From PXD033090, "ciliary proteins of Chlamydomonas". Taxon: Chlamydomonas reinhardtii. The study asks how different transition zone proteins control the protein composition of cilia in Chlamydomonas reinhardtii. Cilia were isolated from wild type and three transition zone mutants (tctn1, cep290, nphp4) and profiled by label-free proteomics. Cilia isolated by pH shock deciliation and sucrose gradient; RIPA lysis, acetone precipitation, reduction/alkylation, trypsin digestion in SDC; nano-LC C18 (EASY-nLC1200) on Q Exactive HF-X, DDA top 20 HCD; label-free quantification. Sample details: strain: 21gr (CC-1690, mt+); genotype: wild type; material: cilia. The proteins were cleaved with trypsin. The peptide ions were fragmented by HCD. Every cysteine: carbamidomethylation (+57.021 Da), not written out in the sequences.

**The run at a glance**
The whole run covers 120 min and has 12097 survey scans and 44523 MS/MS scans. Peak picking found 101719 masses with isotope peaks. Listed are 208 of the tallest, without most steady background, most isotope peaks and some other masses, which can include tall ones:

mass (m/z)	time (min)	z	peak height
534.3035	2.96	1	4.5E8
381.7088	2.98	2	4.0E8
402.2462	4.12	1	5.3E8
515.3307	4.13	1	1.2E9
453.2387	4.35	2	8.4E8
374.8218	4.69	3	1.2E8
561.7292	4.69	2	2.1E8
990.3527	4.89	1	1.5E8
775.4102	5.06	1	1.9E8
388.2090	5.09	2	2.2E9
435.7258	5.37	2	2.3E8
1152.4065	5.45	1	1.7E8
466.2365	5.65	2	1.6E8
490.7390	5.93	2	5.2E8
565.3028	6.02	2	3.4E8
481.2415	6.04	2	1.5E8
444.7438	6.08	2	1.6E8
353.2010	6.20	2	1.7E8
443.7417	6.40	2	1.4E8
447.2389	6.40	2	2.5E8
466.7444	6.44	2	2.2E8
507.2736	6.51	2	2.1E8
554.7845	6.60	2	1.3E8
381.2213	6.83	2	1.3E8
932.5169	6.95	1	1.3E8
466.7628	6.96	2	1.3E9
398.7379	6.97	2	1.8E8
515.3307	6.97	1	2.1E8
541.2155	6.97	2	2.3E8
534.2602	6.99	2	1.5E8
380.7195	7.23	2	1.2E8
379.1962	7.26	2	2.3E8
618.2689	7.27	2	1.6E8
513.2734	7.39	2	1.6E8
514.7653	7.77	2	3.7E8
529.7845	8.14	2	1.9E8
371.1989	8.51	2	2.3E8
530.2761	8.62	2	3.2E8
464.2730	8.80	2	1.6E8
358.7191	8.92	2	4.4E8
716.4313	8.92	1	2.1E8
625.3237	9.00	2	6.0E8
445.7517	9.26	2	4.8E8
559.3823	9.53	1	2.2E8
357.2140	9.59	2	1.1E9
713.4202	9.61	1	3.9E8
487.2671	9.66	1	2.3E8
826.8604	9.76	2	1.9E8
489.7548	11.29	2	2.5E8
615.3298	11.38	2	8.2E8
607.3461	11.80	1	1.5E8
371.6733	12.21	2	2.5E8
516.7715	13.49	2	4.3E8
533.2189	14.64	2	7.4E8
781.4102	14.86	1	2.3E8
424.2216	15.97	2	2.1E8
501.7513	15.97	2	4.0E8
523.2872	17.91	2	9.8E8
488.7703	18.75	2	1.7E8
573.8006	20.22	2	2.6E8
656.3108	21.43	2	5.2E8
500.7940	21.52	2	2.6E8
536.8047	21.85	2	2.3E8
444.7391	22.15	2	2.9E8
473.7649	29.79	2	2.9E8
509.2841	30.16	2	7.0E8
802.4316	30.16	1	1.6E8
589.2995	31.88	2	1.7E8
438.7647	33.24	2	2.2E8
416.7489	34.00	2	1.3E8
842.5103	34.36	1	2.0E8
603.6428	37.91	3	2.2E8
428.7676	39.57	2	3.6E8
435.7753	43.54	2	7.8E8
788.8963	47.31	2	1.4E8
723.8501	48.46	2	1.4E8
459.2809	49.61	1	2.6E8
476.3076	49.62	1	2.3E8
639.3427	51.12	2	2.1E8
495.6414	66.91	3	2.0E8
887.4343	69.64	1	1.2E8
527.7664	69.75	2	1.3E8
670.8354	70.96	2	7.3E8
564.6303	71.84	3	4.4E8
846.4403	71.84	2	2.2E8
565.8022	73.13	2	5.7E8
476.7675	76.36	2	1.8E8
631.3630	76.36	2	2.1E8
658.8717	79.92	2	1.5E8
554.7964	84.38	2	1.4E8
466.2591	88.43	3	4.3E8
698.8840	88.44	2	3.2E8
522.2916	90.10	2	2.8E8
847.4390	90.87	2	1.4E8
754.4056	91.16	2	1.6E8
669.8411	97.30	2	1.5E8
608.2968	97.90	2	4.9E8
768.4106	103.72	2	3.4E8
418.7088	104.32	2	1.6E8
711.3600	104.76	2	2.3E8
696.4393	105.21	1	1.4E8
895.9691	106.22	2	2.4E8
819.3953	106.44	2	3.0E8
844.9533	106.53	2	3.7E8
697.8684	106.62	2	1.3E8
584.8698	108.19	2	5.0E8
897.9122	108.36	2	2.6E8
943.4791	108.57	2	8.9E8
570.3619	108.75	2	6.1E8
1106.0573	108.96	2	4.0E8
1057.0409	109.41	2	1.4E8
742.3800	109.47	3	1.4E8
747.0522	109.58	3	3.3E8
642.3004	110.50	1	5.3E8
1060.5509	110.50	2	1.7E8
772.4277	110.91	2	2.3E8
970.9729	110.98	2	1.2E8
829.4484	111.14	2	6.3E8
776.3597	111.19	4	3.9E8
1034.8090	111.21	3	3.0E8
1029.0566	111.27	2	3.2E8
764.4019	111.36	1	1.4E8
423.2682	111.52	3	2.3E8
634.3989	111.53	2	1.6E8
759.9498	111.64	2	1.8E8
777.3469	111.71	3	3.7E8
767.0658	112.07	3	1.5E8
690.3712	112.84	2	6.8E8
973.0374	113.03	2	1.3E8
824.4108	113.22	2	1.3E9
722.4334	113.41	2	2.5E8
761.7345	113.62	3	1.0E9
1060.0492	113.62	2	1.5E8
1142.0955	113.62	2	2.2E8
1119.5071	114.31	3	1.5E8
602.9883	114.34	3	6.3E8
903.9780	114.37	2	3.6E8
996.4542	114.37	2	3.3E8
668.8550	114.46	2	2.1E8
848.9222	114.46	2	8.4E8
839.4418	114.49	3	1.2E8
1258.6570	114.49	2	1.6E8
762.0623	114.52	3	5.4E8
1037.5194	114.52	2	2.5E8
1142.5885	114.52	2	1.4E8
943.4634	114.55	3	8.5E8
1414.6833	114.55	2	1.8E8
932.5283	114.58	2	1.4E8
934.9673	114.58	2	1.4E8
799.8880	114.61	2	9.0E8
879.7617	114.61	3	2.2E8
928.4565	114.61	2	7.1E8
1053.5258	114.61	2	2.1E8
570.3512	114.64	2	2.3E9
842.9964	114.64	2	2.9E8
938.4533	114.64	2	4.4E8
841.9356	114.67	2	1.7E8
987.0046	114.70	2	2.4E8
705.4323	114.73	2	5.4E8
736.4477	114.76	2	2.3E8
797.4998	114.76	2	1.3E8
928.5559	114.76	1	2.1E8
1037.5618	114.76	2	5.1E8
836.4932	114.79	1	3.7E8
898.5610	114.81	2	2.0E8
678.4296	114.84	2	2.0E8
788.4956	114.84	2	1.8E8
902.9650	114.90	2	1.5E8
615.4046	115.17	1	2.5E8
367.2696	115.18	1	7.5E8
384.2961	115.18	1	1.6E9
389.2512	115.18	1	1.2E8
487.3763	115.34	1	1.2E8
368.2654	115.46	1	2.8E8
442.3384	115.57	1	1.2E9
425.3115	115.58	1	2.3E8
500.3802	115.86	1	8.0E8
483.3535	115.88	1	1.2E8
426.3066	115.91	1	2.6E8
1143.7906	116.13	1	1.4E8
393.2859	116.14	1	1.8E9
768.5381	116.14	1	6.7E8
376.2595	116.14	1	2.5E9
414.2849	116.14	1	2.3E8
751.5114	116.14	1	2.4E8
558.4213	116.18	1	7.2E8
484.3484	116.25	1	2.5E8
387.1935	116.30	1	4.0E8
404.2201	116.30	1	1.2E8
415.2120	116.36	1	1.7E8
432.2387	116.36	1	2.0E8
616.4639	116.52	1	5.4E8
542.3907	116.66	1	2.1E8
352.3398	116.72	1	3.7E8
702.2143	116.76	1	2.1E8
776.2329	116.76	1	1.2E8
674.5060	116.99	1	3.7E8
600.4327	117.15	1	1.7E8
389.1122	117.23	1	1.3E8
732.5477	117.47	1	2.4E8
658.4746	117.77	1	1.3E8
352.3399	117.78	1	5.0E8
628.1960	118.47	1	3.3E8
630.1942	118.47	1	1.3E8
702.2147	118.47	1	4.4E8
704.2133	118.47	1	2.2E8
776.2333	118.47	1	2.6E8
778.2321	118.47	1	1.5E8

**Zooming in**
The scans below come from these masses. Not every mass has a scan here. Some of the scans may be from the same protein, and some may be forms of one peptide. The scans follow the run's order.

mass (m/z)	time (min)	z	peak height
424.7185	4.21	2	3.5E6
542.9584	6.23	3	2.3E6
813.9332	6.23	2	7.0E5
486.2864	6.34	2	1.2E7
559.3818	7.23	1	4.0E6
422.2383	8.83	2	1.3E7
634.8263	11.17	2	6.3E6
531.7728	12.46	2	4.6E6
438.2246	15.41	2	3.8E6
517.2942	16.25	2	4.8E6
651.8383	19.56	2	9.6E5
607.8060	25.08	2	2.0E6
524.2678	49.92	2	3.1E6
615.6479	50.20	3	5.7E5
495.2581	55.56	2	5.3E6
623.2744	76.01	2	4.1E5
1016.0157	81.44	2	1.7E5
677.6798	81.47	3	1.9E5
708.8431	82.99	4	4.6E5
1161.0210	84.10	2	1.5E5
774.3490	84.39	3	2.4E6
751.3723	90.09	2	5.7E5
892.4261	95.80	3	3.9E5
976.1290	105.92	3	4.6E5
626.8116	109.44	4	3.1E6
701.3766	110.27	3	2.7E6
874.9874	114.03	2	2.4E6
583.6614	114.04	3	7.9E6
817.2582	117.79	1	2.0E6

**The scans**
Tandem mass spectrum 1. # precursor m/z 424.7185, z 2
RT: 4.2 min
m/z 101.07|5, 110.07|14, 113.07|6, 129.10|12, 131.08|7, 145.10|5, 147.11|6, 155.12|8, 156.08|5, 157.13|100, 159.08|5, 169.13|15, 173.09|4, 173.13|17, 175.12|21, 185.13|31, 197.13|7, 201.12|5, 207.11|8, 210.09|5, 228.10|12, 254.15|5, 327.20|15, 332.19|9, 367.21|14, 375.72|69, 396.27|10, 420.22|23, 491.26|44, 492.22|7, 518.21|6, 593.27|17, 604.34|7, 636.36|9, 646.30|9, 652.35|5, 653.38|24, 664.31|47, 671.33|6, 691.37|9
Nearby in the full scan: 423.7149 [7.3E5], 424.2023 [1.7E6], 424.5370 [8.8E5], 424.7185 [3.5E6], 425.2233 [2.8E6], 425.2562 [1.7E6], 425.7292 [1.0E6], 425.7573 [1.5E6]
What it could be:
#1 ALATCNAK [0.99]
Peak annotations:
| m/z | ion |
|---|---|
| 129.10 | y1-H2O+ |
| 147.11 | y1+ |
| 157.13 | a2+ |
| 185.13 | b2+ |
| 201.12 | y2-NH3+ |
| 332.19 | y3+ |
| 492.22 | y4+ |
| 593.27 | y5+ |
| 646.30 | y6-H2O+ |
| 664.31 | y6+ |

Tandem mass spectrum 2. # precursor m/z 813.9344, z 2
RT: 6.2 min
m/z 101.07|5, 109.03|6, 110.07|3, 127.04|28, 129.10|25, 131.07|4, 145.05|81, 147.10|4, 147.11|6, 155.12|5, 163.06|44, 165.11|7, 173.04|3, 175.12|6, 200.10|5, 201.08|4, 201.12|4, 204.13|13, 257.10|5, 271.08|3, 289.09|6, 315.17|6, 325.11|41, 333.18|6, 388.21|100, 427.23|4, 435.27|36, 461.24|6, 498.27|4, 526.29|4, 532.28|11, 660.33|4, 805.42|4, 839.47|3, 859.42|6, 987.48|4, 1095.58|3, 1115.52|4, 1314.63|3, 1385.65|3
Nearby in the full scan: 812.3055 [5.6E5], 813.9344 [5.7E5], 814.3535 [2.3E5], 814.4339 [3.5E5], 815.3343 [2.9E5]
What it could be:
#1 KLAAQQQAQQAQEGK [0.99]
Peak annotations:
| m/z | ion |
|---|---|
| 101.07 | immonium Q |
| 129.10 | y1-H2O+ |
| 147.11 | y1+ |
| 204.13 | y2+ |
| 315.17 | y3-H2O+ |
| 333.18 | y3+ |
| 461.24 | y4+ |
| 532.28 | y5+ |
| 660.33 | y6+ |
| 805.42 | precursor-NH3++ |
| 839.47 | b8+ |
| 859.42 | y8+ |
| 987.48 | y9+ |
| 1095.58 | b10+ |
| 1115.52 | y10+ |
| 1314.63 | y12+ |

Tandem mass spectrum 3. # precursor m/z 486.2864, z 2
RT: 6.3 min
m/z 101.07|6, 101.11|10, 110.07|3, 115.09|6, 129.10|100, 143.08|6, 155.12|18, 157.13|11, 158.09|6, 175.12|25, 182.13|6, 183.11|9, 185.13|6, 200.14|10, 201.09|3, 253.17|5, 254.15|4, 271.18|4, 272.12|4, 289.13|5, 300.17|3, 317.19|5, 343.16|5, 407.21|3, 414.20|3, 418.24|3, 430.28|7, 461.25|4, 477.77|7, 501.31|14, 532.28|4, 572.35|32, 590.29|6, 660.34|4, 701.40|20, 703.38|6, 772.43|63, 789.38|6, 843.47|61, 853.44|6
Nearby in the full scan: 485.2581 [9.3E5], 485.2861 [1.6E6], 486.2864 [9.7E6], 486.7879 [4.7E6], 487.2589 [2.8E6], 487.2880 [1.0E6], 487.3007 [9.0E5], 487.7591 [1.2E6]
What it could be:
#1 KAAEAALAAR [0.99]
Peak annotations:
| m/z | ion |
|---|---|
| 101.11 | a1+ |
| 115.09 | int AA-CO |
| 143.08 | int AA |
| 157.13 | int AL-CO |
| 158.09 | y1-NH3+ |
| 175.12 | y1+ |
| 182.13 | b2-H2O+ |
| 183.11 | b2-NH3+ |
| 185.13 | int AL |
| 200.14 | b2+ |
| 201.09 | int AE |
| 253.17 | b3-H2O+ |
| 254.15 | b3-NH3+ |
| 271.18 | b3+ |
| 272.12 | int AAE |
| 300.17 | y3-NH3+ |
| 317.19 | y3+ |
| 343.16 | int AAEA |
| 430.28 | y4+ |
| 477.77 | precursor-NH3++ |
| 501.31 | y5+ |
| 572.35 | y6+ |
| 701.40 | y7+ |
| 772.43 | y8+ |
| 843.47 | y9+ |

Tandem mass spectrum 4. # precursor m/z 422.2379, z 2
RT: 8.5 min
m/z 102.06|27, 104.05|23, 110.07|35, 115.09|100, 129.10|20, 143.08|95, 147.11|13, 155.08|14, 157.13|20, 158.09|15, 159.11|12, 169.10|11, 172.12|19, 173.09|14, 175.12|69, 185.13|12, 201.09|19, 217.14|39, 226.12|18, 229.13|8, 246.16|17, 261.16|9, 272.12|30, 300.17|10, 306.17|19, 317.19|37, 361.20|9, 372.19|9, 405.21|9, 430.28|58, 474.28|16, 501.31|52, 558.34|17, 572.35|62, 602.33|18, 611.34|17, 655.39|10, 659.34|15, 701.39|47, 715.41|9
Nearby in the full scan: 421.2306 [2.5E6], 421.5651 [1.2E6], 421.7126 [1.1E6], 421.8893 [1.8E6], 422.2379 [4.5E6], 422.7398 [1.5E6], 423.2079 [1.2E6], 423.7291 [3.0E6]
Against scan 3, the neutral mass is about 128.10 Da lighter. The peaks in common include that scan's y1+, y3+, y4+, y5+, y6+ and y7+. Moved by the same mass: that scan's b3+ to 143.08 (b2+ here).
What it could be:
#1 AAEAALAAR [0.99]
Peak annotations:
| m/z | ion |
|---|---|
| 102.06 | immonium E |
| 115.09 | a2+ |
| 143.08 | b2+ |
| 157.13 | int AL-CO |
| 158.09 | y1-NH3+ |
| 173.09 | int AE-CO |
| 175.12 | y1+ |
| 185.13 | int AL |
| 201.09 | int AE |
| 229.13 | y2-NH3+ |
| 246.16 | y2+ |
| 272.12 | b3+ |
| 300.17 | y3-NH3+ |
| 317.19 | y3+ |
| 430.28 | y4+ |
| 501.31 | y5+ |
| 572.35 | y6+ |
| 701.39 | y7+ |

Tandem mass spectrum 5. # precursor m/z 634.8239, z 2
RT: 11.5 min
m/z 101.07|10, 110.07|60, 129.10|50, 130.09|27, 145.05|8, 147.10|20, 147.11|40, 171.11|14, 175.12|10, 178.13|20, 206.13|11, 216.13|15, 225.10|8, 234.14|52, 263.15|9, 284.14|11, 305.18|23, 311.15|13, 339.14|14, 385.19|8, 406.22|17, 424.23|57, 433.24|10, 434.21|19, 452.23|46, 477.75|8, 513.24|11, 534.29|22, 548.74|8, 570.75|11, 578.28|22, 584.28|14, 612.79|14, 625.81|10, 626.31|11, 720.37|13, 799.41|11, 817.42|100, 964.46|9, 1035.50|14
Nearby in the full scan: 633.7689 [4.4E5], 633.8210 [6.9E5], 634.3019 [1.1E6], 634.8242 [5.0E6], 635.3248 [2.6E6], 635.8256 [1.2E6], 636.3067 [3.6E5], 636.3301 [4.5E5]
What it could be:
#1 LGGSHPWTQASK [0.99]
Peak annotations:
| m/z | ion |
|---|---|
| 101.07 | immonium Q |
| 110.07 | immonium H |
| 129.10 | y1-H2O+ |
| 130.09 | y1-NH3+ |
| 147.11 | y1+ |
| 171.11 | b2+ |
| 216.13 | y2-H2O+ |
| 225.10 | int SH |
| 234.14 | y2+ |
| 284.14 | int PW |
| 305.18 | y3+ |
| 339.14 | int GGSH |
| 385.19 | int PWT |
| 424.23 | a5+ |
| 433.24 | y4+ |
| 434.21 | b5-H2O+ |
| 452.23 | b5+ |
| 477.75 | y8++ |
| 513.24 | int PWTQ |
| 534.29 | y5+ |
| 578.28 | y11++ |
| 584.28 | int PWTQA |
| 625.81 | precursor-H2O++ |
| 626.31 | precursor-NH3++ |
| 720.37 | y6+ |
| 799.41 | y7-H2O+ |
| 817.42 | y7+ |
| 964.46 | b9+ |
| 1035.50 | b10+ |

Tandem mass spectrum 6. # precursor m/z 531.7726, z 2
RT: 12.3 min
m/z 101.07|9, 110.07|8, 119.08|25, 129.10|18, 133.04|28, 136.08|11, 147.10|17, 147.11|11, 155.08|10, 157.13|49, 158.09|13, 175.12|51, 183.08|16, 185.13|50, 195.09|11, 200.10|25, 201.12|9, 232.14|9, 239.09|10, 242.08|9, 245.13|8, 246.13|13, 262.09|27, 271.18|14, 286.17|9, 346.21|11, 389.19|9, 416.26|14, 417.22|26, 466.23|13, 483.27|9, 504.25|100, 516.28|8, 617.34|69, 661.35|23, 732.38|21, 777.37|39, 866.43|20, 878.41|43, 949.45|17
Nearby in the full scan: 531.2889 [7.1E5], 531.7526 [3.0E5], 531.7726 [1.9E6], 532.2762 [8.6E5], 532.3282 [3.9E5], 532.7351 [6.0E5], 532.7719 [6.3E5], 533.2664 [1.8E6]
What it could be:
#1 LATCLSGQGR [0.99]
Peak annotations:
| m/z | ion |
|---|---|
| 101.07 | immonium Q |
| 133.04 | immonium C(cam) |
| 157.13 | a2+ |
| 158.09 | y1-NH3+ |
| 175.12 | y1+ |
| 185.13 | b2+ |
| 201.12 | int LS |
| 232.14 | y2+ |
| 262.09 | int TC |
| 286.17 | b3+ |
| 389.19 | y7++ |
| 417.22 | y4+ |
| 466.23 | y9-H2O++ |
| 504.25 | y5+ |
| 617.34 | y6+ |
| 777.37 | y7+ |
| 878.41 | y8+ |
| 949.45 | y9+ |

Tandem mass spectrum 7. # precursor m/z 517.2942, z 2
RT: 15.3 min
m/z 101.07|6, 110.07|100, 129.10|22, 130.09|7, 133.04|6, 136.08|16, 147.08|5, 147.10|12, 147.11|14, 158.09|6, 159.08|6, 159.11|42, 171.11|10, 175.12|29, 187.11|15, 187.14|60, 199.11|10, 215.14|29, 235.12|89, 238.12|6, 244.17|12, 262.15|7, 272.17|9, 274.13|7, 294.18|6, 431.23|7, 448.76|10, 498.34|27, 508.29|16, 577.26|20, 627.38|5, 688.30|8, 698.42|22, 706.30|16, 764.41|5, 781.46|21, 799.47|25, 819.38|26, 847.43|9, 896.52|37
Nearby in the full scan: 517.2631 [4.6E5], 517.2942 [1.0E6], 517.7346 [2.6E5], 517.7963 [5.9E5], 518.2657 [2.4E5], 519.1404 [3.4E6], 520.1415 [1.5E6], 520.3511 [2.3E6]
What it could be:
#1 HPTAEPLLR [0.99]
Peak annotations:
| m/z | ion |
|---|---|
| 110.07 | immonium H |
| 158.09 | y1-NH3+ |
| 171.11 | int PT-CO |
| 175.12 | y1+ |
| 199.11 | int PT |
| 235.12 | b2+ |
| 448.76 | y8++ |
| 498.34 | y4+ |
| 508.29 | precursor-H2O++ |
| 698.42 | y6+ |
| 781.46 | y7-H2O+ |
| 799.47 | y7+ |
| 896.52 | y8+ |

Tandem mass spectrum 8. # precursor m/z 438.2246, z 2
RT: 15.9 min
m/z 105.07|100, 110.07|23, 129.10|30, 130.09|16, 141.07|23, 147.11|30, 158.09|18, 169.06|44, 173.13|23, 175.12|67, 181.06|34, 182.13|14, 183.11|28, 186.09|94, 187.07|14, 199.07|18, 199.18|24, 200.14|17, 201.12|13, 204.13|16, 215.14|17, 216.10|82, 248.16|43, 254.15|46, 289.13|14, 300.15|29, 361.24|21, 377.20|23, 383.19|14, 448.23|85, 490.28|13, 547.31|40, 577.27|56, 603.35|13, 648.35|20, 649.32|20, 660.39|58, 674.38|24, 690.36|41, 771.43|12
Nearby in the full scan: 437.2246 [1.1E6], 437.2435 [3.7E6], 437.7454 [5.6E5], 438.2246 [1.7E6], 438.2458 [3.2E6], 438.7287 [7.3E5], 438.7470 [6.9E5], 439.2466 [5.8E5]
What it could be:
#1 ANLEAAMR [0.99]
Peak annotations:
| m/z | ion |
|---|---|
| 158.09 | a2+ |
| 169.06 | b2-NH3+ |
| 175.12 | y1+ |
| 186.09 | b2+ |
| 289.13 | y2-NH3+ |
| 377.20 | y3+ |
| 448.23 | y4+ |
| 577.27 | y5+ |
| 690.36 | y6+ |

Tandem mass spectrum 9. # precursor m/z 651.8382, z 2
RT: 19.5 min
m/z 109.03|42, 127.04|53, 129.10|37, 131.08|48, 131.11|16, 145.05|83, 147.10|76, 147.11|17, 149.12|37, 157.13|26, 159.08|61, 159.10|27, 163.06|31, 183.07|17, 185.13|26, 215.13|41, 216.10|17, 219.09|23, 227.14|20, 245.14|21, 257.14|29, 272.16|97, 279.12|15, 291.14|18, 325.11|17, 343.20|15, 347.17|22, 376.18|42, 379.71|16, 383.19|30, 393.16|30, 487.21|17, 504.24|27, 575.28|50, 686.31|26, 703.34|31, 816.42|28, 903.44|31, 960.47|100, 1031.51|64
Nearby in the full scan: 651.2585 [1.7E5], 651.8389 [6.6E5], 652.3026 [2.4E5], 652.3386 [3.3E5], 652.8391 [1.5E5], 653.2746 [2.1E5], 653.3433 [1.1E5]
What it could be:
#1 SALAGSLQAQGGDK [0.99]
Peak annotations:
| m/z | ion |
|---|---|
| 129.10 | y1-H2O+ |
| 131.08 | a2+ |
| 147.11 | y1+ |
| 157.13 | int AL-CO |
| 159.08 | b2+ |
| 185.13 | int AL |
| 216.10 | int AGS |
| 272.16 | b3+ |
| 343.20 | b4+ |
| 376.18 | y4+ |
| 487.21 | y5-NH3+ |
| 504.24 | y5+ |
| 575.28 | y6+ |
| 686.31 | y7-NH3+ |
| 703.34 | y7+ |
| 816.42 | y8+ |
| 960.47 | y10+ |
| 1031.51 | y11+ |

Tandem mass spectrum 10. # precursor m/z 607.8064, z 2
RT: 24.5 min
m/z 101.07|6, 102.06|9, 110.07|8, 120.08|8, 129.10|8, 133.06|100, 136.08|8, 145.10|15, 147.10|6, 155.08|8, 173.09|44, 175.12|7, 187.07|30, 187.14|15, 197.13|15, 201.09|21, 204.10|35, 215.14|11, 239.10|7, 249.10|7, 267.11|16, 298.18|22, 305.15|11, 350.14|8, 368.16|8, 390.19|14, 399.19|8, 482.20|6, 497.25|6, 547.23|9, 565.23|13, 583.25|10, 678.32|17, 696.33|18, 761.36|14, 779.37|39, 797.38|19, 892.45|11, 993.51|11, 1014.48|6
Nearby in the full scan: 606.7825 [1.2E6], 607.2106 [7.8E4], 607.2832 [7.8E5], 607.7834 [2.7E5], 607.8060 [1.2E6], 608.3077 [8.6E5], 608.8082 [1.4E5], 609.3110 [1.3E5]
What it could be:
#1 EHTNTLTITAN [0.99]
Peak annotations:
| m/z | ion |
|---|---|
| 102.06 | a1+ |
| 110.07 | immonium H |
| 133.06 | y1+ |
| 145.10 | int TA-CO |
| 155.08 | int TA-H2O |
| 173.09 | int TA |
| 187.07 | y2-NH3+ |
| 187.14 | int TL-CO |
| 197.13 | int TL-H2O |
| 204.10 | y2+ |
| 215.14 | int TL |
| 249.10 | b2-H2O+ |
| 267.11 | b2+ |
| 305.15 | y3+ |
| 350.14 | b3-H2O+ |
| 368.16 | b3+ |
| 390.19 | b7-H2O++ |
| 399.19 | b7++ |
| 482.20 | b4+ |
| 497.25 | b9-H2O++ |
| 565.23 | b5-H2O+ |
| 583.25 | b5+ |
| 678.32 | b6-H2O+ |
| 696.33 | b6+ |
| 779.37 | b7-H2O+ |
| 797.38 | b7+ |
| 892.45 | b8-H2O+ |
| 993.51 | b9-H2O+ |

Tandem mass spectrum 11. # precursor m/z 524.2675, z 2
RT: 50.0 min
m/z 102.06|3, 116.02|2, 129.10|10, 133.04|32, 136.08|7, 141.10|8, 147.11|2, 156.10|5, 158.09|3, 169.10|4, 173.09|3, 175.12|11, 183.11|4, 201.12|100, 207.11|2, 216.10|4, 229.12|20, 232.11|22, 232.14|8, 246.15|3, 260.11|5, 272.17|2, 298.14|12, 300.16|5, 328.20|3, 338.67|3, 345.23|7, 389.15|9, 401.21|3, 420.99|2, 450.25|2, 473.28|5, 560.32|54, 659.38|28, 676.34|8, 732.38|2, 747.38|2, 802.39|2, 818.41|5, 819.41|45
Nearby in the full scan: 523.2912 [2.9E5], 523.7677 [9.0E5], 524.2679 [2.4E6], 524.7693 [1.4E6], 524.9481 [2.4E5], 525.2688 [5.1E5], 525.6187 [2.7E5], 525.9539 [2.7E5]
What it could be:
#1 DICVSQLGR [0.99]
Peak annotations:
| m/z | ion |
|---|---|
| 133.04 | immonium C(cam) |
| 158.09 | y1-NH3+ |
| 175.12 | y1+ |
| 201.12 | a2+ |
| 216.10 | int SQ |
| 229.12 | b2+ |
| 232.11 | int CV-CO |
| 232.14 | y2+ |
| 260.11 | int CV |
| 328.20 | y3-NH3+ |
| 345.23 | y3+ |
| 389.15 | b3+ |
| 401.21 | y7-H2O++ |
| 473.28 | y4+ |
| 560.32 | y5+ |
| 659.38 | y6+ |
| 802.39 | y7-NH3+ |
| 819.41 | y7+ |

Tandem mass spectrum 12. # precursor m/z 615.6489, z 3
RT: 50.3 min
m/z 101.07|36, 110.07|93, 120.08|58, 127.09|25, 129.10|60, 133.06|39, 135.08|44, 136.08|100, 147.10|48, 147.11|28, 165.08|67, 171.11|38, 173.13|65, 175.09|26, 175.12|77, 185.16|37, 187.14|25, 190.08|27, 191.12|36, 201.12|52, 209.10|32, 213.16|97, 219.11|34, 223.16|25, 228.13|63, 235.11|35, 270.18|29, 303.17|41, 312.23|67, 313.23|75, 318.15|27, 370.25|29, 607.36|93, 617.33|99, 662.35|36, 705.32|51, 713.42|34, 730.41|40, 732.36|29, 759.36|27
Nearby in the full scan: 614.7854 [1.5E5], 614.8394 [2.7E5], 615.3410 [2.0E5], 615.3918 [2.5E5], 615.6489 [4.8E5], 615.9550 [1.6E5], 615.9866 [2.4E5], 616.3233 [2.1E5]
What it could be:
#1 HAHTATNYNNLGVLYR via the M+1 peak [0.60]
Peak annotations:
| m/z | ion |
|---|---|
| 110.07 | immonium H |
| 136.08 | immonium Y |
| 175.12 | y1+ |
| 209.10 | b2+ |
| 270.18 | int LGV |
| 607.36 | y5+ |

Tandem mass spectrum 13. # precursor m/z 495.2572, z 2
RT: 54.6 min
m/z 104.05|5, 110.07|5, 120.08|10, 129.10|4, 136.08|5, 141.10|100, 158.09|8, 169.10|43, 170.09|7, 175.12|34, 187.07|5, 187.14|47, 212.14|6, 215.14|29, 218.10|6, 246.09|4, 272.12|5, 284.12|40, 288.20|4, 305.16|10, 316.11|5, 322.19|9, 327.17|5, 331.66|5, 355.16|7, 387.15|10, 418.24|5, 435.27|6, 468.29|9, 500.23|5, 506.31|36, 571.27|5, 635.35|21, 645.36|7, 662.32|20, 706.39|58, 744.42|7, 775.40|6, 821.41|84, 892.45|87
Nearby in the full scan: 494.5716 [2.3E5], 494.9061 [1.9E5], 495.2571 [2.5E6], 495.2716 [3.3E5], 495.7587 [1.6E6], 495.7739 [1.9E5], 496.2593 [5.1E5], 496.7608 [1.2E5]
What it could be:
#1 PADAEALFR [0.99]
Peak annotations:
| m/z | ion |
|---|---|
| 120.08 | immonium F |
| 141.10 | a2+ |
| 158.09 | y1-NH3+ |
| 169.10 | b2+ |
| 175.12 | y1+ |
| 187.07 | int AD |
| 272.12 | int AEA |
| 284.12 | b3+ |
| 316.11 | int DAE |
| 322.19 | y2+ |
| 327.17 | a4+ |
| 355.16 | b4+ |
| 387.15 | int ADAE |
| 418.24 | y3-NH3+ |
| 435.27 | y3+ |
| 506.31 | y4+ |
| 635.35 | y5+ |
| 706.39 | y6+ |
| 821.41 | y7+ |
| 892.45 | y8+ |

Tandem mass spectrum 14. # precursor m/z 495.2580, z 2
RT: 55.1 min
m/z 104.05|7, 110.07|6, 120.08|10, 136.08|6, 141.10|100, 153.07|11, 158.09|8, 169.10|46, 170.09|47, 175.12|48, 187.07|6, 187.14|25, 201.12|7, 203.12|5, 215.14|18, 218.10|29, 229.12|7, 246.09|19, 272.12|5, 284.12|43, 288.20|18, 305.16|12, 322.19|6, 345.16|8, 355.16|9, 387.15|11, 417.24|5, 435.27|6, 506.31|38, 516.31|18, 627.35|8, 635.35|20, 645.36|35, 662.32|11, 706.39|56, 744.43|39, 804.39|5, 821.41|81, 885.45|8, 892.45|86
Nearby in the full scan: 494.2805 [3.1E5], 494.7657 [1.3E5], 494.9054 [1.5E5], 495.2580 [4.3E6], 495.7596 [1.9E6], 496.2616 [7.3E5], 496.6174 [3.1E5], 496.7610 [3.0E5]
Same precursor as scan 13. The peaks in common include scan 13's y1+, y2+, y3+, y4+, y5+, y6+, y7+ and y8+.
What it could be:
#1 PADAEALFR [0.99]
Peak annotations:
| m/z | ion |
|---|---|
| 120.08 | immonium F |
| 141.10 | a2+ |
| 158.09 | y1-NH3+ |
| 169.10 | b2+ |
| 175.12 | y1+ |
| 187.07 | int AD |
| 272.12 | int AEA |
| 284.12 | b3+ |
| 305.16 | y2-NH3+ |
| 322.19 | y2+ |
| 355.16 | b4+ |
| 387.15 | int ADAE |
| 435.27 | y3+ |
| 506.31 | y4+ |
| 635.35 | y5+ |
| 706.39 | y6+ |
| 804.39 | y7-NH3+ |
| 821.41 | y7+ |
| 892.45 | y8+ |

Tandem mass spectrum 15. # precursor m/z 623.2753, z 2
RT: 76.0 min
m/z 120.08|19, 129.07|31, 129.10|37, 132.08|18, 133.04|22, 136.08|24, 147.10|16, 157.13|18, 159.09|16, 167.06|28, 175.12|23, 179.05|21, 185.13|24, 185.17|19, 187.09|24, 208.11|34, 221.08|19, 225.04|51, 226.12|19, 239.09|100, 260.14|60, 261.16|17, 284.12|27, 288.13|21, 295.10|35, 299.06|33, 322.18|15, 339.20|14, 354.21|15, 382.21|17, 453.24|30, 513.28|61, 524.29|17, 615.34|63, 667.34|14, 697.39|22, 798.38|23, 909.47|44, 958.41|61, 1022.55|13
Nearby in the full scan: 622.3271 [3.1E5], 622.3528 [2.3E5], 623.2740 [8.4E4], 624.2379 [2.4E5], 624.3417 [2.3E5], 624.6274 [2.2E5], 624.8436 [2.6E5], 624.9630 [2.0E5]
What it could be:
#1 TWCMYEVTR [0.99]
Peak annotations:
| m/z | ion |
|---|---|
| 133.04 | immonium C(cam) |
| 136.08 | immonium Y |
| 159.09 | immonium W |
| 175.12 | y1+ |
| 260.14 | a2+ |
| 288.13 | b2+ |
| 667.34 | y5+ |
| 798.38 | y6+ |
| 958.41 | y7+ |

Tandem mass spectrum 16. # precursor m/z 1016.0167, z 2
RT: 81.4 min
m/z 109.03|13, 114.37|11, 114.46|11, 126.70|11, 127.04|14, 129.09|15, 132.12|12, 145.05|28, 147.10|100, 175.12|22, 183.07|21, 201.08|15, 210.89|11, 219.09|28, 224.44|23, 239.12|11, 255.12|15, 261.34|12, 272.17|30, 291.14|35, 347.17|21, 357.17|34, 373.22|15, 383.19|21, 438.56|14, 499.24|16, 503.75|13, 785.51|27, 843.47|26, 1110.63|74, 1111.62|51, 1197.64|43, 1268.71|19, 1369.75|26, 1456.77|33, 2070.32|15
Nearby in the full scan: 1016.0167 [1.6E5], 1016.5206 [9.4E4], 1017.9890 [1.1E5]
What it could be:
#1 PSTASMSTASPAVGGAATITPR [0.90]
Peak annotations:
| m/z | ion |
|---|---|
| 175.12 | y1+ |
| 272.17 | y2+ |
| 357.17 | b4+ |
| 373.22 | y3+ |
| 843.47 | y9+ |
| 1110.63 | y12+ |
| 1197.64 | y13+ |
| 1268.71 | y14+ |
| 1369.75 | y15+ |
| 1456.77 | y16+ |

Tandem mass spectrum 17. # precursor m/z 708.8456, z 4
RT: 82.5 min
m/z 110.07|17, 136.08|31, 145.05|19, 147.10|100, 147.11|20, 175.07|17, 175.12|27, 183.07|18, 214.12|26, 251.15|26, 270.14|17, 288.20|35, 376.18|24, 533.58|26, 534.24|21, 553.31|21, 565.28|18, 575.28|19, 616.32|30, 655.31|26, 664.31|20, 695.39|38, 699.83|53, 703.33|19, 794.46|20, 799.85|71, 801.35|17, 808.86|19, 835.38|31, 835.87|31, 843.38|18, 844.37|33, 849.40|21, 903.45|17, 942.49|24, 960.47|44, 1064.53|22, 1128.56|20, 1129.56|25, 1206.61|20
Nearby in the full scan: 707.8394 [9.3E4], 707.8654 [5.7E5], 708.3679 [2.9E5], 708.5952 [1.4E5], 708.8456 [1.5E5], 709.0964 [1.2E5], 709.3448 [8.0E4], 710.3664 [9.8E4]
What it could be:
#1 REHGPEHPNTATAMSALAGSLQAQGGDK via the M+1 peak [0.90]
Peak annotations:
| m/z | ion |
|---|---|
| 110.07 | immonium H |
| 147.11 | y1+ |
| 376.18 | y4+ |
| 575.28 | y6+ |
| 655.31 | b12-H2O++ |
| 664.31 | b12++ |
| 699.83 | b13++ |
| 703.33 | y7+ |
| 799.85 | b15-H2O++ |
| 808.86 | b15++ |
| 835.38 | b16-H2O++ |
| 835.87 | b16-NH3++ |
| 843.38 | b7+ |
| 844.37 | b16++ |
| 849.40 | y26+++ |
| 903.45 | y9+ |
| 960.47 | y10+ |

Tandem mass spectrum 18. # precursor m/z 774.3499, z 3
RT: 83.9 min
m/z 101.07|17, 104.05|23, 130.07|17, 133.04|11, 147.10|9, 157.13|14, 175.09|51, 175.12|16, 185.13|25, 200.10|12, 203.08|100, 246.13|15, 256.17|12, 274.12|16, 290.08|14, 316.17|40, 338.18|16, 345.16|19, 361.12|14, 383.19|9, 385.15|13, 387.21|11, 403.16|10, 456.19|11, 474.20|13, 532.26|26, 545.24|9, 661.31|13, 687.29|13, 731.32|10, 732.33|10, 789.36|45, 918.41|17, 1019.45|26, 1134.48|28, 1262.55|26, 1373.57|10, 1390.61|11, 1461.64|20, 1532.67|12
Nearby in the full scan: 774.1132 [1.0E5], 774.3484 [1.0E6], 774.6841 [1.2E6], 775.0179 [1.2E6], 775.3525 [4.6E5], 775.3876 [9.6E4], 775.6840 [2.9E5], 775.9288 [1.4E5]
What it could be:
#1 MALAECLAAQQDTEGAEGHYR [0.99]
Peak annotations:
| m/z | ion |
|---|---|
| 101.07 | immonium Q |
| 104.05 | immonium M |
| 133.04 | immonium C(cam) |
| 157.13 | int AL-CO |
| 175.09 | a2+ |
| 175.12 | y1+ |
| 185.13 | int AL |
| 200.10 | int AQ |
| 203.08 | b2+ |
| 246.13 | int CL-CO |
| 256.17 | int ALA |
| 274.12 | int CL |
| 290.08 | int EC |
| 316.17 | b3+ |
| 338.18 | y2+ |
| 345.16 | int CLA |
| 361.12 | int AEC |
| 387.21 | b4+ |
| 403.16 | int ECL |
| 474.20 | int LAEC |
| 532.26 | y4+ |
| 661.31 | y5+ |
| 687.29 | y12-NH3++ |
| 731.32 | y13++ |
| 732.33 | y6+ |
| 789.36 | b7+ |
| 918.41 | y8+ |
| 1019.45 | y9+ |
| 1134.48 | y10+ |
| 1262.55 | y11+ |
| 1373.57 | y12-NH3+ |
| 1390.61 | y12+ |
| 1461.64 | y13+ |
| 1532.67 | b14+ |

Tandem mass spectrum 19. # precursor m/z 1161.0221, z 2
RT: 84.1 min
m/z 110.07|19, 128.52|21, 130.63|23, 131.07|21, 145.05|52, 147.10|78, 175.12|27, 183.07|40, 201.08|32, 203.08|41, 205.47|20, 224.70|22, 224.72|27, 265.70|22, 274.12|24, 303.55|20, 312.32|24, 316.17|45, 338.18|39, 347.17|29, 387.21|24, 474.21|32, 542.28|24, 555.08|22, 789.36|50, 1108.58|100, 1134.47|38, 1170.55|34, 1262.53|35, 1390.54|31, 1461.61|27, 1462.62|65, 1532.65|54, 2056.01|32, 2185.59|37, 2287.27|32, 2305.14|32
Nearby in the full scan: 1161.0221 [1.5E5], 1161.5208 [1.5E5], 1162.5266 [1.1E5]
The same neutral mass as scan 18, in a different charge state and at about the same time. Shared peaks include scan 18's b4+, b7+, b14+, y1+, y2+, y10+, y11+ and y13+.
What it could be:
#1 MALAECLAAQQDTEGAEGHYR [0.99]
Peak annotations:
| m/z | ion |
|---|---|
| 110.07 | immonium H |
| 175.12 | y1+ |
| 203.08 | b2+ |
| 316.17 | b3+ |
| 338.18 | y2+ |
| 387.21 | b4+ |
| 789.36 | b7+ |
| 1134.47 | y10+ |
| 1170.55 | b11-NH3+ |
| 1262.53 | y11+ |
| 1461.61 | y13+ |
| 1532.65 | b14+ |

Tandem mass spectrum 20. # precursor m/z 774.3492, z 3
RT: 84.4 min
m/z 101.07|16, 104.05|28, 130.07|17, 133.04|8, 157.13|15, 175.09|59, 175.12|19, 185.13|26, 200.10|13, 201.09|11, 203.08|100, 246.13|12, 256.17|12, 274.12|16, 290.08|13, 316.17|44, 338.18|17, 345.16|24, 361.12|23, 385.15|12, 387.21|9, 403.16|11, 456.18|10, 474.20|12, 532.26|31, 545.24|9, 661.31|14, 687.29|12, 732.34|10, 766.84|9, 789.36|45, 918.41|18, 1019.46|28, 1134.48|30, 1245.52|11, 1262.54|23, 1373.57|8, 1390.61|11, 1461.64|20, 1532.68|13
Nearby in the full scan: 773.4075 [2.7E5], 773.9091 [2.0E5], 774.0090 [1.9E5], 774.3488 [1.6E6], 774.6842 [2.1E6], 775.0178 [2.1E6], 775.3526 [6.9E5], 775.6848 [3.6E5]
The same precursor as scan 18. Shared peaks include that scan's y5+, y6+, y8+, y9+, y10+, y11+, y12+ and y13+.
What it could be:
#1 MALAECLAAQQDTEGAEGHYR [0.99]
Peak annotations:
| m/z | ion |
|---|---|
| 101.07 | immonium Q |
| 104.05 | immonium M |
| 133.04 | immonium C(cam) |
| 157.13 | int AL-CO |
| 175.09 | a2+ |
| 175.12 | y1+ |
| 185.13 | int AL |
| 200.10 | int AQ |
| 201.09 | int AE |
| 203.08 | b2+ |
| 246.13 | int CL-CO |
| 256.17 | int ALA |
| 274.12 | int CL |
| 290.08 | int EC |
| 316.17 | b3+ |
| 338.18 | y2+ |
| 345.16 | int CLA |
| 361.12 | int AEC |
| 385.15 | int ECL-H2O |
| 387.21 | b4+ |
| 403.16 | int ECL |
| 474.20 | int LAEC |
| 532.26 | y4+ |
| 661.31 | y5+ |
| 687.29 | y12-NH3++ |
| 732.34 | y6+ |
| 766.84 | y14++ |
| 789.36 | b7+ |
| 918.41 | y8+ |
| 1019.46 | y9+ |
| 1134.48 | y10+ |
| 1245.52 | y11-NH3+ |
| 1262.54 | y11+ |
| 1373.57 | y12-NH3+ |
| 1390.61 | y12+ |
| 1461.64 | y13+ |
| 1532.68 | b14+ |

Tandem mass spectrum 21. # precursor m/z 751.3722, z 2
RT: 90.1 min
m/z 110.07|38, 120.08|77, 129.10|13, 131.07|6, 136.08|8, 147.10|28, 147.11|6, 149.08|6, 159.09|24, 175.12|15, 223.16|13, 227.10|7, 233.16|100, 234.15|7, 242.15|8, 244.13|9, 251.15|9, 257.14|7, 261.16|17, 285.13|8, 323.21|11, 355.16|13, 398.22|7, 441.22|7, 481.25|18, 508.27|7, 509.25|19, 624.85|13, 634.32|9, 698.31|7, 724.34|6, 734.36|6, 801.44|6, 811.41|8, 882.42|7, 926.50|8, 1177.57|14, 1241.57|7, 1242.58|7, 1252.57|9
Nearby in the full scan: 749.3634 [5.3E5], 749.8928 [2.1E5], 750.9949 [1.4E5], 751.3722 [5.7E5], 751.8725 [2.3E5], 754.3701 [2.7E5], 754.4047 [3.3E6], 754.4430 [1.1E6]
What it could be: unknown

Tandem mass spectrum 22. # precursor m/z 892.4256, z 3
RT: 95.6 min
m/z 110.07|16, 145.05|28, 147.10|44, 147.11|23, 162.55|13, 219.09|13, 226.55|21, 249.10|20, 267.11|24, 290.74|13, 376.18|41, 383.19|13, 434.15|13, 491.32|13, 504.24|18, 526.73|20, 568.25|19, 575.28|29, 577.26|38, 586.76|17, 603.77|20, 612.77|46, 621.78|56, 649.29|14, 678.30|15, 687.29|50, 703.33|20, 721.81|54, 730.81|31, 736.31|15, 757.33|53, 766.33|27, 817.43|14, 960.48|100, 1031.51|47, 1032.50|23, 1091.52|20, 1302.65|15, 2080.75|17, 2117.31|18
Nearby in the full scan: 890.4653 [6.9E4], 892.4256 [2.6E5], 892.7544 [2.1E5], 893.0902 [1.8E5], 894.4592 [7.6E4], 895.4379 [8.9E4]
Relative to scan 9, this peptide measures about 1372.59 Da heavier. Recurring here: scan 9's y1+, y4+, y5+, y6+, y7+, y10+ and y11+.
What it could be:
#1 EHGPEHPNTATAMSALAGSLQAQGGDK [0.99]
Peak annotations:
| m/z | ion |
|---|---|
| 110.07 | immonium H |
| 147.11 | y1+ |
| 249.10 | b2-H2O+ |
| 267.11 | b2+ |
| 376.18 | y4+ |
| 504.24 | y5+ |
| 526.73 | b10-H2O++ |
| 575.28 | y6+ |
| 577.26 | b11-H2O++ |
| 612.77 | b12-H2O++ |
| 621.78 | b12++ |
| 687.29 | b6+ |
| 703.33 | y7+ |
| 721.81 | b14-H2O++ |
| 730.81 | b14++ |
| 757.33 | b15-H2O++ |
| 766.33 | b15++ |
| 960.48 | y10+ |
| 1031.51 | y11+ |
| 1302.65 | y14+ |

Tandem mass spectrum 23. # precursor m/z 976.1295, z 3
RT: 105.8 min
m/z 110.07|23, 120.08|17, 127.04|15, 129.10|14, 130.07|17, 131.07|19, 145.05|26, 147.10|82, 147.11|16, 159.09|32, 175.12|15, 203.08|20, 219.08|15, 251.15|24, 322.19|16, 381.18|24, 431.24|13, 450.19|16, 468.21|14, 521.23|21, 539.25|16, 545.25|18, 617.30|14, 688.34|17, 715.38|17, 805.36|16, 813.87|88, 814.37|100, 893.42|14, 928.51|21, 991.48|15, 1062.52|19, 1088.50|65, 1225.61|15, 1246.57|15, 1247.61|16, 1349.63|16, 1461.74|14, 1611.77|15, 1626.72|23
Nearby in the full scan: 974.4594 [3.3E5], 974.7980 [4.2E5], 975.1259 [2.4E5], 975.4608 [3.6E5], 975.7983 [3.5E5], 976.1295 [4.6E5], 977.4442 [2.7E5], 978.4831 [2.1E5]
What it could be:
#1 MAVEQALGGASAAAAPPDASAPSTDAGEAAGGR via the M+1 peak [0.90]
Peak annotations:
| m/z | ion |
|---|---|
| 175.12 | y1+ |
| 203.08 | b2+ |
| 381.18 | int APPD |
| 431.24 | y5+ |
| 468.21 | int PPDAS |
| 539.25 | int PPDASA |
| 617.30 | y7+ |
| 688.34 | y8+ |
| 805.36 | y18-NH3++ |
| 813.87 | y18++ |
| 814.37 | y18++ M+1 |
| 1088.50 | y12+ |
| 1246.57 | y14+ |
| 1626.72 | y18+ |

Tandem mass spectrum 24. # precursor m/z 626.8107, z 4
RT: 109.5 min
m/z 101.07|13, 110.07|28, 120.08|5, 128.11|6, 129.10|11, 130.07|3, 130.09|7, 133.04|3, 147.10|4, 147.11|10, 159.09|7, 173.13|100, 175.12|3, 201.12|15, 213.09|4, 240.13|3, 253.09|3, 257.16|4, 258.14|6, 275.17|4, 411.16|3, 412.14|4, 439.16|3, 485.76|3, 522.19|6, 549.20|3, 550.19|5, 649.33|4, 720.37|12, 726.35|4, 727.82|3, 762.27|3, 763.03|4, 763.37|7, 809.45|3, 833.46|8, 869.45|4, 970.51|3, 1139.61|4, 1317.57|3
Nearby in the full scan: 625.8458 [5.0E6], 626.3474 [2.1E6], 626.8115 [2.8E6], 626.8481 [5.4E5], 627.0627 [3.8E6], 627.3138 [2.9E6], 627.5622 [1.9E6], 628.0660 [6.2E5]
What it could be:
#1 SIQGEDHPDVGTALNHLATCLQK [0.90]
Peak annotations:
| m/z | ion |
|---|---|
| 101.07 | immonium Q |
| 110.07 | immonium H |
| 129.10 | y1-H2O+ |
| 130.09 | y1-NH3+ |
| 133.04 | immonium C(cam) |
| 147.11 | y1+ |
| 173.13 | a2+ |
| 201.12 | b2+ |
| 213.09 | int PD |
| 253.09 | int DH |
| 257.16 | y2-H2O+ |
| 258.14 | y2-NH3+ |
| 275.17 | y2+ |
| 439.16 | int GEDH |
| 485.76 | y8++ |
| 649.33 | y5+ |
| 720.37 | y6+ |
| 833.46 | y7+ |
| 869.45 | y16++ |
| 970.51 | y8+ |

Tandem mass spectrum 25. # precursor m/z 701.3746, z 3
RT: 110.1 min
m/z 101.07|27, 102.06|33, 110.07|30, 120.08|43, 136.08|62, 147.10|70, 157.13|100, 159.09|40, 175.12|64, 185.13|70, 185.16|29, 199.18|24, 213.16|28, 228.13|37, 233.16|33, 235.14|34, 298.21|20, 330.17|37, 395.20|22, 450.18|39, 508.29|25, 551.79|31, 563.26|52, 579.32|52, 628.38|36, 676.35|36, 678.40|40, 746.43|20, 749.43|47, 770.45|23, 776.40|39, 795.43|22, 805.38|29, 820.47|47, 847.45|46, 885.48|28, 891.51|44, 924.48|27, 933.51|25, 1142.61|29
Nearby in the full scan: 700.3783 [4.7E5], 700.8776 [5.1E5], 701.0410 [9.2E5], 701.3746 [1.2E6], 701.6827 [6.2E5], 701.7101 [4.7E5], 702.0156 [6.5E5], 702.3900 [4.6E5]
What it could be:
#1 LDRLPEAEQSAAAAVALYGR via the M+1 peak [0.99]
Peak annotations:
| m/z | ion |
|---|---|
| 101.07 | immonium Q |
| 102.06 | immonium E |
| 136.08 | immonium Y |
| 175.12 | y1+ |
| 395.20 | y3+ |
| 508.29 | y4+ |
| 579.32 | y5+ |
| 678.40 | y6+ |
| 749.43 | y7+ |
| 795.43 | b7+ |
| 820.47 | y8+ |
| 891.51 | y9+ |
| 924.48 | b8+ |

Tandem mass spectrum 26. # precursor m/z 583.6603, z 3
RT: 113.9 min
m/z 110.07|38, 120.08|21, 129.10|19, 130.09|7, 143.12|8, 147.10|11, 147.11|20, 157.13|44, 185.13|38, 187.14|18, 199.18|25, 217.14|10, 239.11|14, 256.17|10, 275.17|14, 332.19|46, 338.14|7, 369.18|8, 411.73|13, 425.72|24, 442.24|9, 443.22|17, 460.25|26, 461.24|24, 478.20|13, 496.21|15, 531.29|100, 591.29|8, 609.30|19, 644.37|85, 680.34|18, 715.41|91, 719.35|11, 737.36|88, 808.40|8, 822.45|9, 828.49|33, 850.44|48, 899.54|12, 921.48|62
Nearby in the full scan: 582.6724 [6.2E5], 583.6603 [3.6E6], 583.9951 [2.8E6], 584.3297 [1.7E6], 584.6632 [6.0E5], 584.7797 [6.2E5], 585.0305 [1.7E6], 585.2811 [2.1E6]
What it could be:
#1 EAHSALAGLALAIAQGGAK [0.99]
Peak annotations:
| m/z | ion |
|---|---|
| 110.07 | immonium H |
| 129.10 | y1-H2O+ |
| 130.09 | y1-NH3+ |
| 147.11 | y1+ |
| 157.13 | int AL-CO |
| 185.13 | int AL |
| 256.17 | int ALA |
| 275.17 | y3+ |
| 332.19 | y4+ |
| 338.14 | b3+ |
| 369.18 | b8++ |
| 425.72 | b9++ |
| 443.22 | y5-NH3+ |
| 460.25 | y5+ |
| 461.24 | b10++ |
| 478.20 | b5-H2O+ |
| 531.29 | y6+ |
| 591.29 | b6-H2O+ |
| 609.30 | b6+ |
| 644.37 | y7+ |
| 680.34 | b7+ |
| 715.41 | y8+ |
| 719.35 | b8-H2O+ |
| 737.36 | b8+ |
| 822.45 | a9+ |
| 828.49 | y9+ |
| 850.44 | b9+ |
| 899.54 | y10+ |
| 921.48 | b10+ |

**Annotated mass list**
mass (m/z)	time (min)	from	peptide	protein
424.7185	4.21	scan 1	ALATCNAK	AAA+ ATPase domain-containing protein (A0A2K3CS49)
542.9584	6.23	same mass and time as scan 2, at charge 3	KLAAQQQAQQAQEGK	Uncharacterized protein (A0A2K3CT72)
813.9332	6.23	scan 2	KLAAQQQAQQAQEGK	Uncharacterized protein (A0A2K3CT72)
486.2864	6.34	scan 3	KAAEAALAAR	AAA+ ATPase domain-containing protein (A0A2K3CS49)
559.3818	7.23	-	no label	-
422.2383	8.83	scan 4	AAEAALAAR	AAA+ ATPase domain-containing protein (A0A2K3CS49)
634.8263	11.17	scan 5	LGGSHPWTQASK	AAA+ ATPase domain-containing protein (A0A2K3CS49)
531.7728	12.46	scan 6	LATCLSGQGR	AAA+ ATPase domain-containing protein (A0A2K3CS49)
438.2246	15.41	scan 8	ANLEAAMR	AAA+ ATPase domain-containing protein (A0A2K3CS49)
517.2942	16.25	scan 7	HPTAEPLLR	AAA+ ATPase domain-containing protein (A0A2K3CS49)
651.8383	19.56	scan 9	SALAGSLQAQGGDK	AAA+ ATPase domain-containing protein (A0A2K3CS49)
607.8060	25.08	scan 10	EHTNTLTITAN	AAA+ ATPase domain-containing protein (A0A2K3CS49)
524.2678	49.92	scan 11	DICVSQLGR	AAA+ ATPase domain-containing protein (A0A2K3CS49)
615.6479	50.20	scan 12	HAHTATNYNNLGVLYR via the M+1 peak (uncertain)	Uncharacterized protein (A0A2K3CT72), if the peptide is right
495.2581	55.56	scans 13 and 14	PADAEALFR	AAA+ ATPase domain-containing protein (A0A2K3CS49)
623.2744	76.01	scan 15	TWCMYEVTR	Uncharacterized protein (A0A2K3CT72)
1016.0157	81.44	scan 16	PSTASMSTASPAVGGAATITPR	Uncharacterized protein (A0A2K3CT72)
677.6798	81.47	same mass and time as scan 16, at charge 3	PSTASMSTASPAVGGAATITPR	Uncharacterized protein (A0A2K3CT72)
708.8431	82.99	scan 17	REHGPEHPNTATAMSALAGSLQAQGGDK via the M+1 peak	AAA+ ATPase domain-containing protein (A0A2K3CS49)
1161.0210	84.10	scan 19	MALAECLAAQQDTEGAEGHYR	AAA+ ATPase domain-containing protein (A0A2K3CS49)
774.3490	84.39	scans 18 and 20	MALAECLAAQQDTEGAEGHYR	AAA+ ATPase domain-containing protein (A0A2K3CS49)
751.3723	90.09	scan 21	no label	-
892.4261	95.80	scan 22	EHGPEHPNTATAMSALAGSLQAQGGDK	AAA+ ATPase domain-containing protein (A0A2K3CS49)
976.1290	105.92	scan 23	MAVEQALGGASAAAAPPDASAPSTDAGEAAGGR via the M+1 peak	Uncharacterized protein (A0A2K3CT72)
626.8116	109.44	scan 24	SIQGEDHPDVGTALNHLATCLQK	AAA+ ATPase domain-containing protein (A0A2K3CS49)
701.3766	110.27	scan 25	LDRLPEAEQSAAAAVALYGR via the M+1 peak	AAA+ ATPase domain-containing protein (A0A2K3CS49)
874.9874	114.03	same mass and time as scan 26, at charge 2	EAHSALAGLALAIAQGGAK	AAA+ ATPase domain-containing protein (A0A2K3CS49)
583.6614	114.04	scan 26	EAHSALAGLALAIAQGGAK	AAA+ ATPase domain-containing protein (A0A2K3CS49)
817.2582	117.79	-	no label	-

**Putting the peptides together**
- Scans 1, 3, 4, 5, 6, 7, 8, 9, 10, 11, 13, 14, 17, 18, 19, 20, 22, 24, 25 and 26: 17 peptides of AAA+ ATPase domain-containing protein (CHLRE_17g747247v5, A0A2K3CS49). These scans cover residues 1403-1412, 1456-1464, 1486-1525, 1599-1607, 1615-1642, 1655-1684, 1701-1743 and 1781-1808 of its 1846 residues.
- Scans 2, 15, 16 and 23: 4 peptides of Uncharacterized protein (CHLRE_16g656200v5, A0A2K3CT72). These scans cover residues 184-192, 591-605, 1234-1255 and 1303-1335 of its 1546 residues. Scan 12 may belong here too.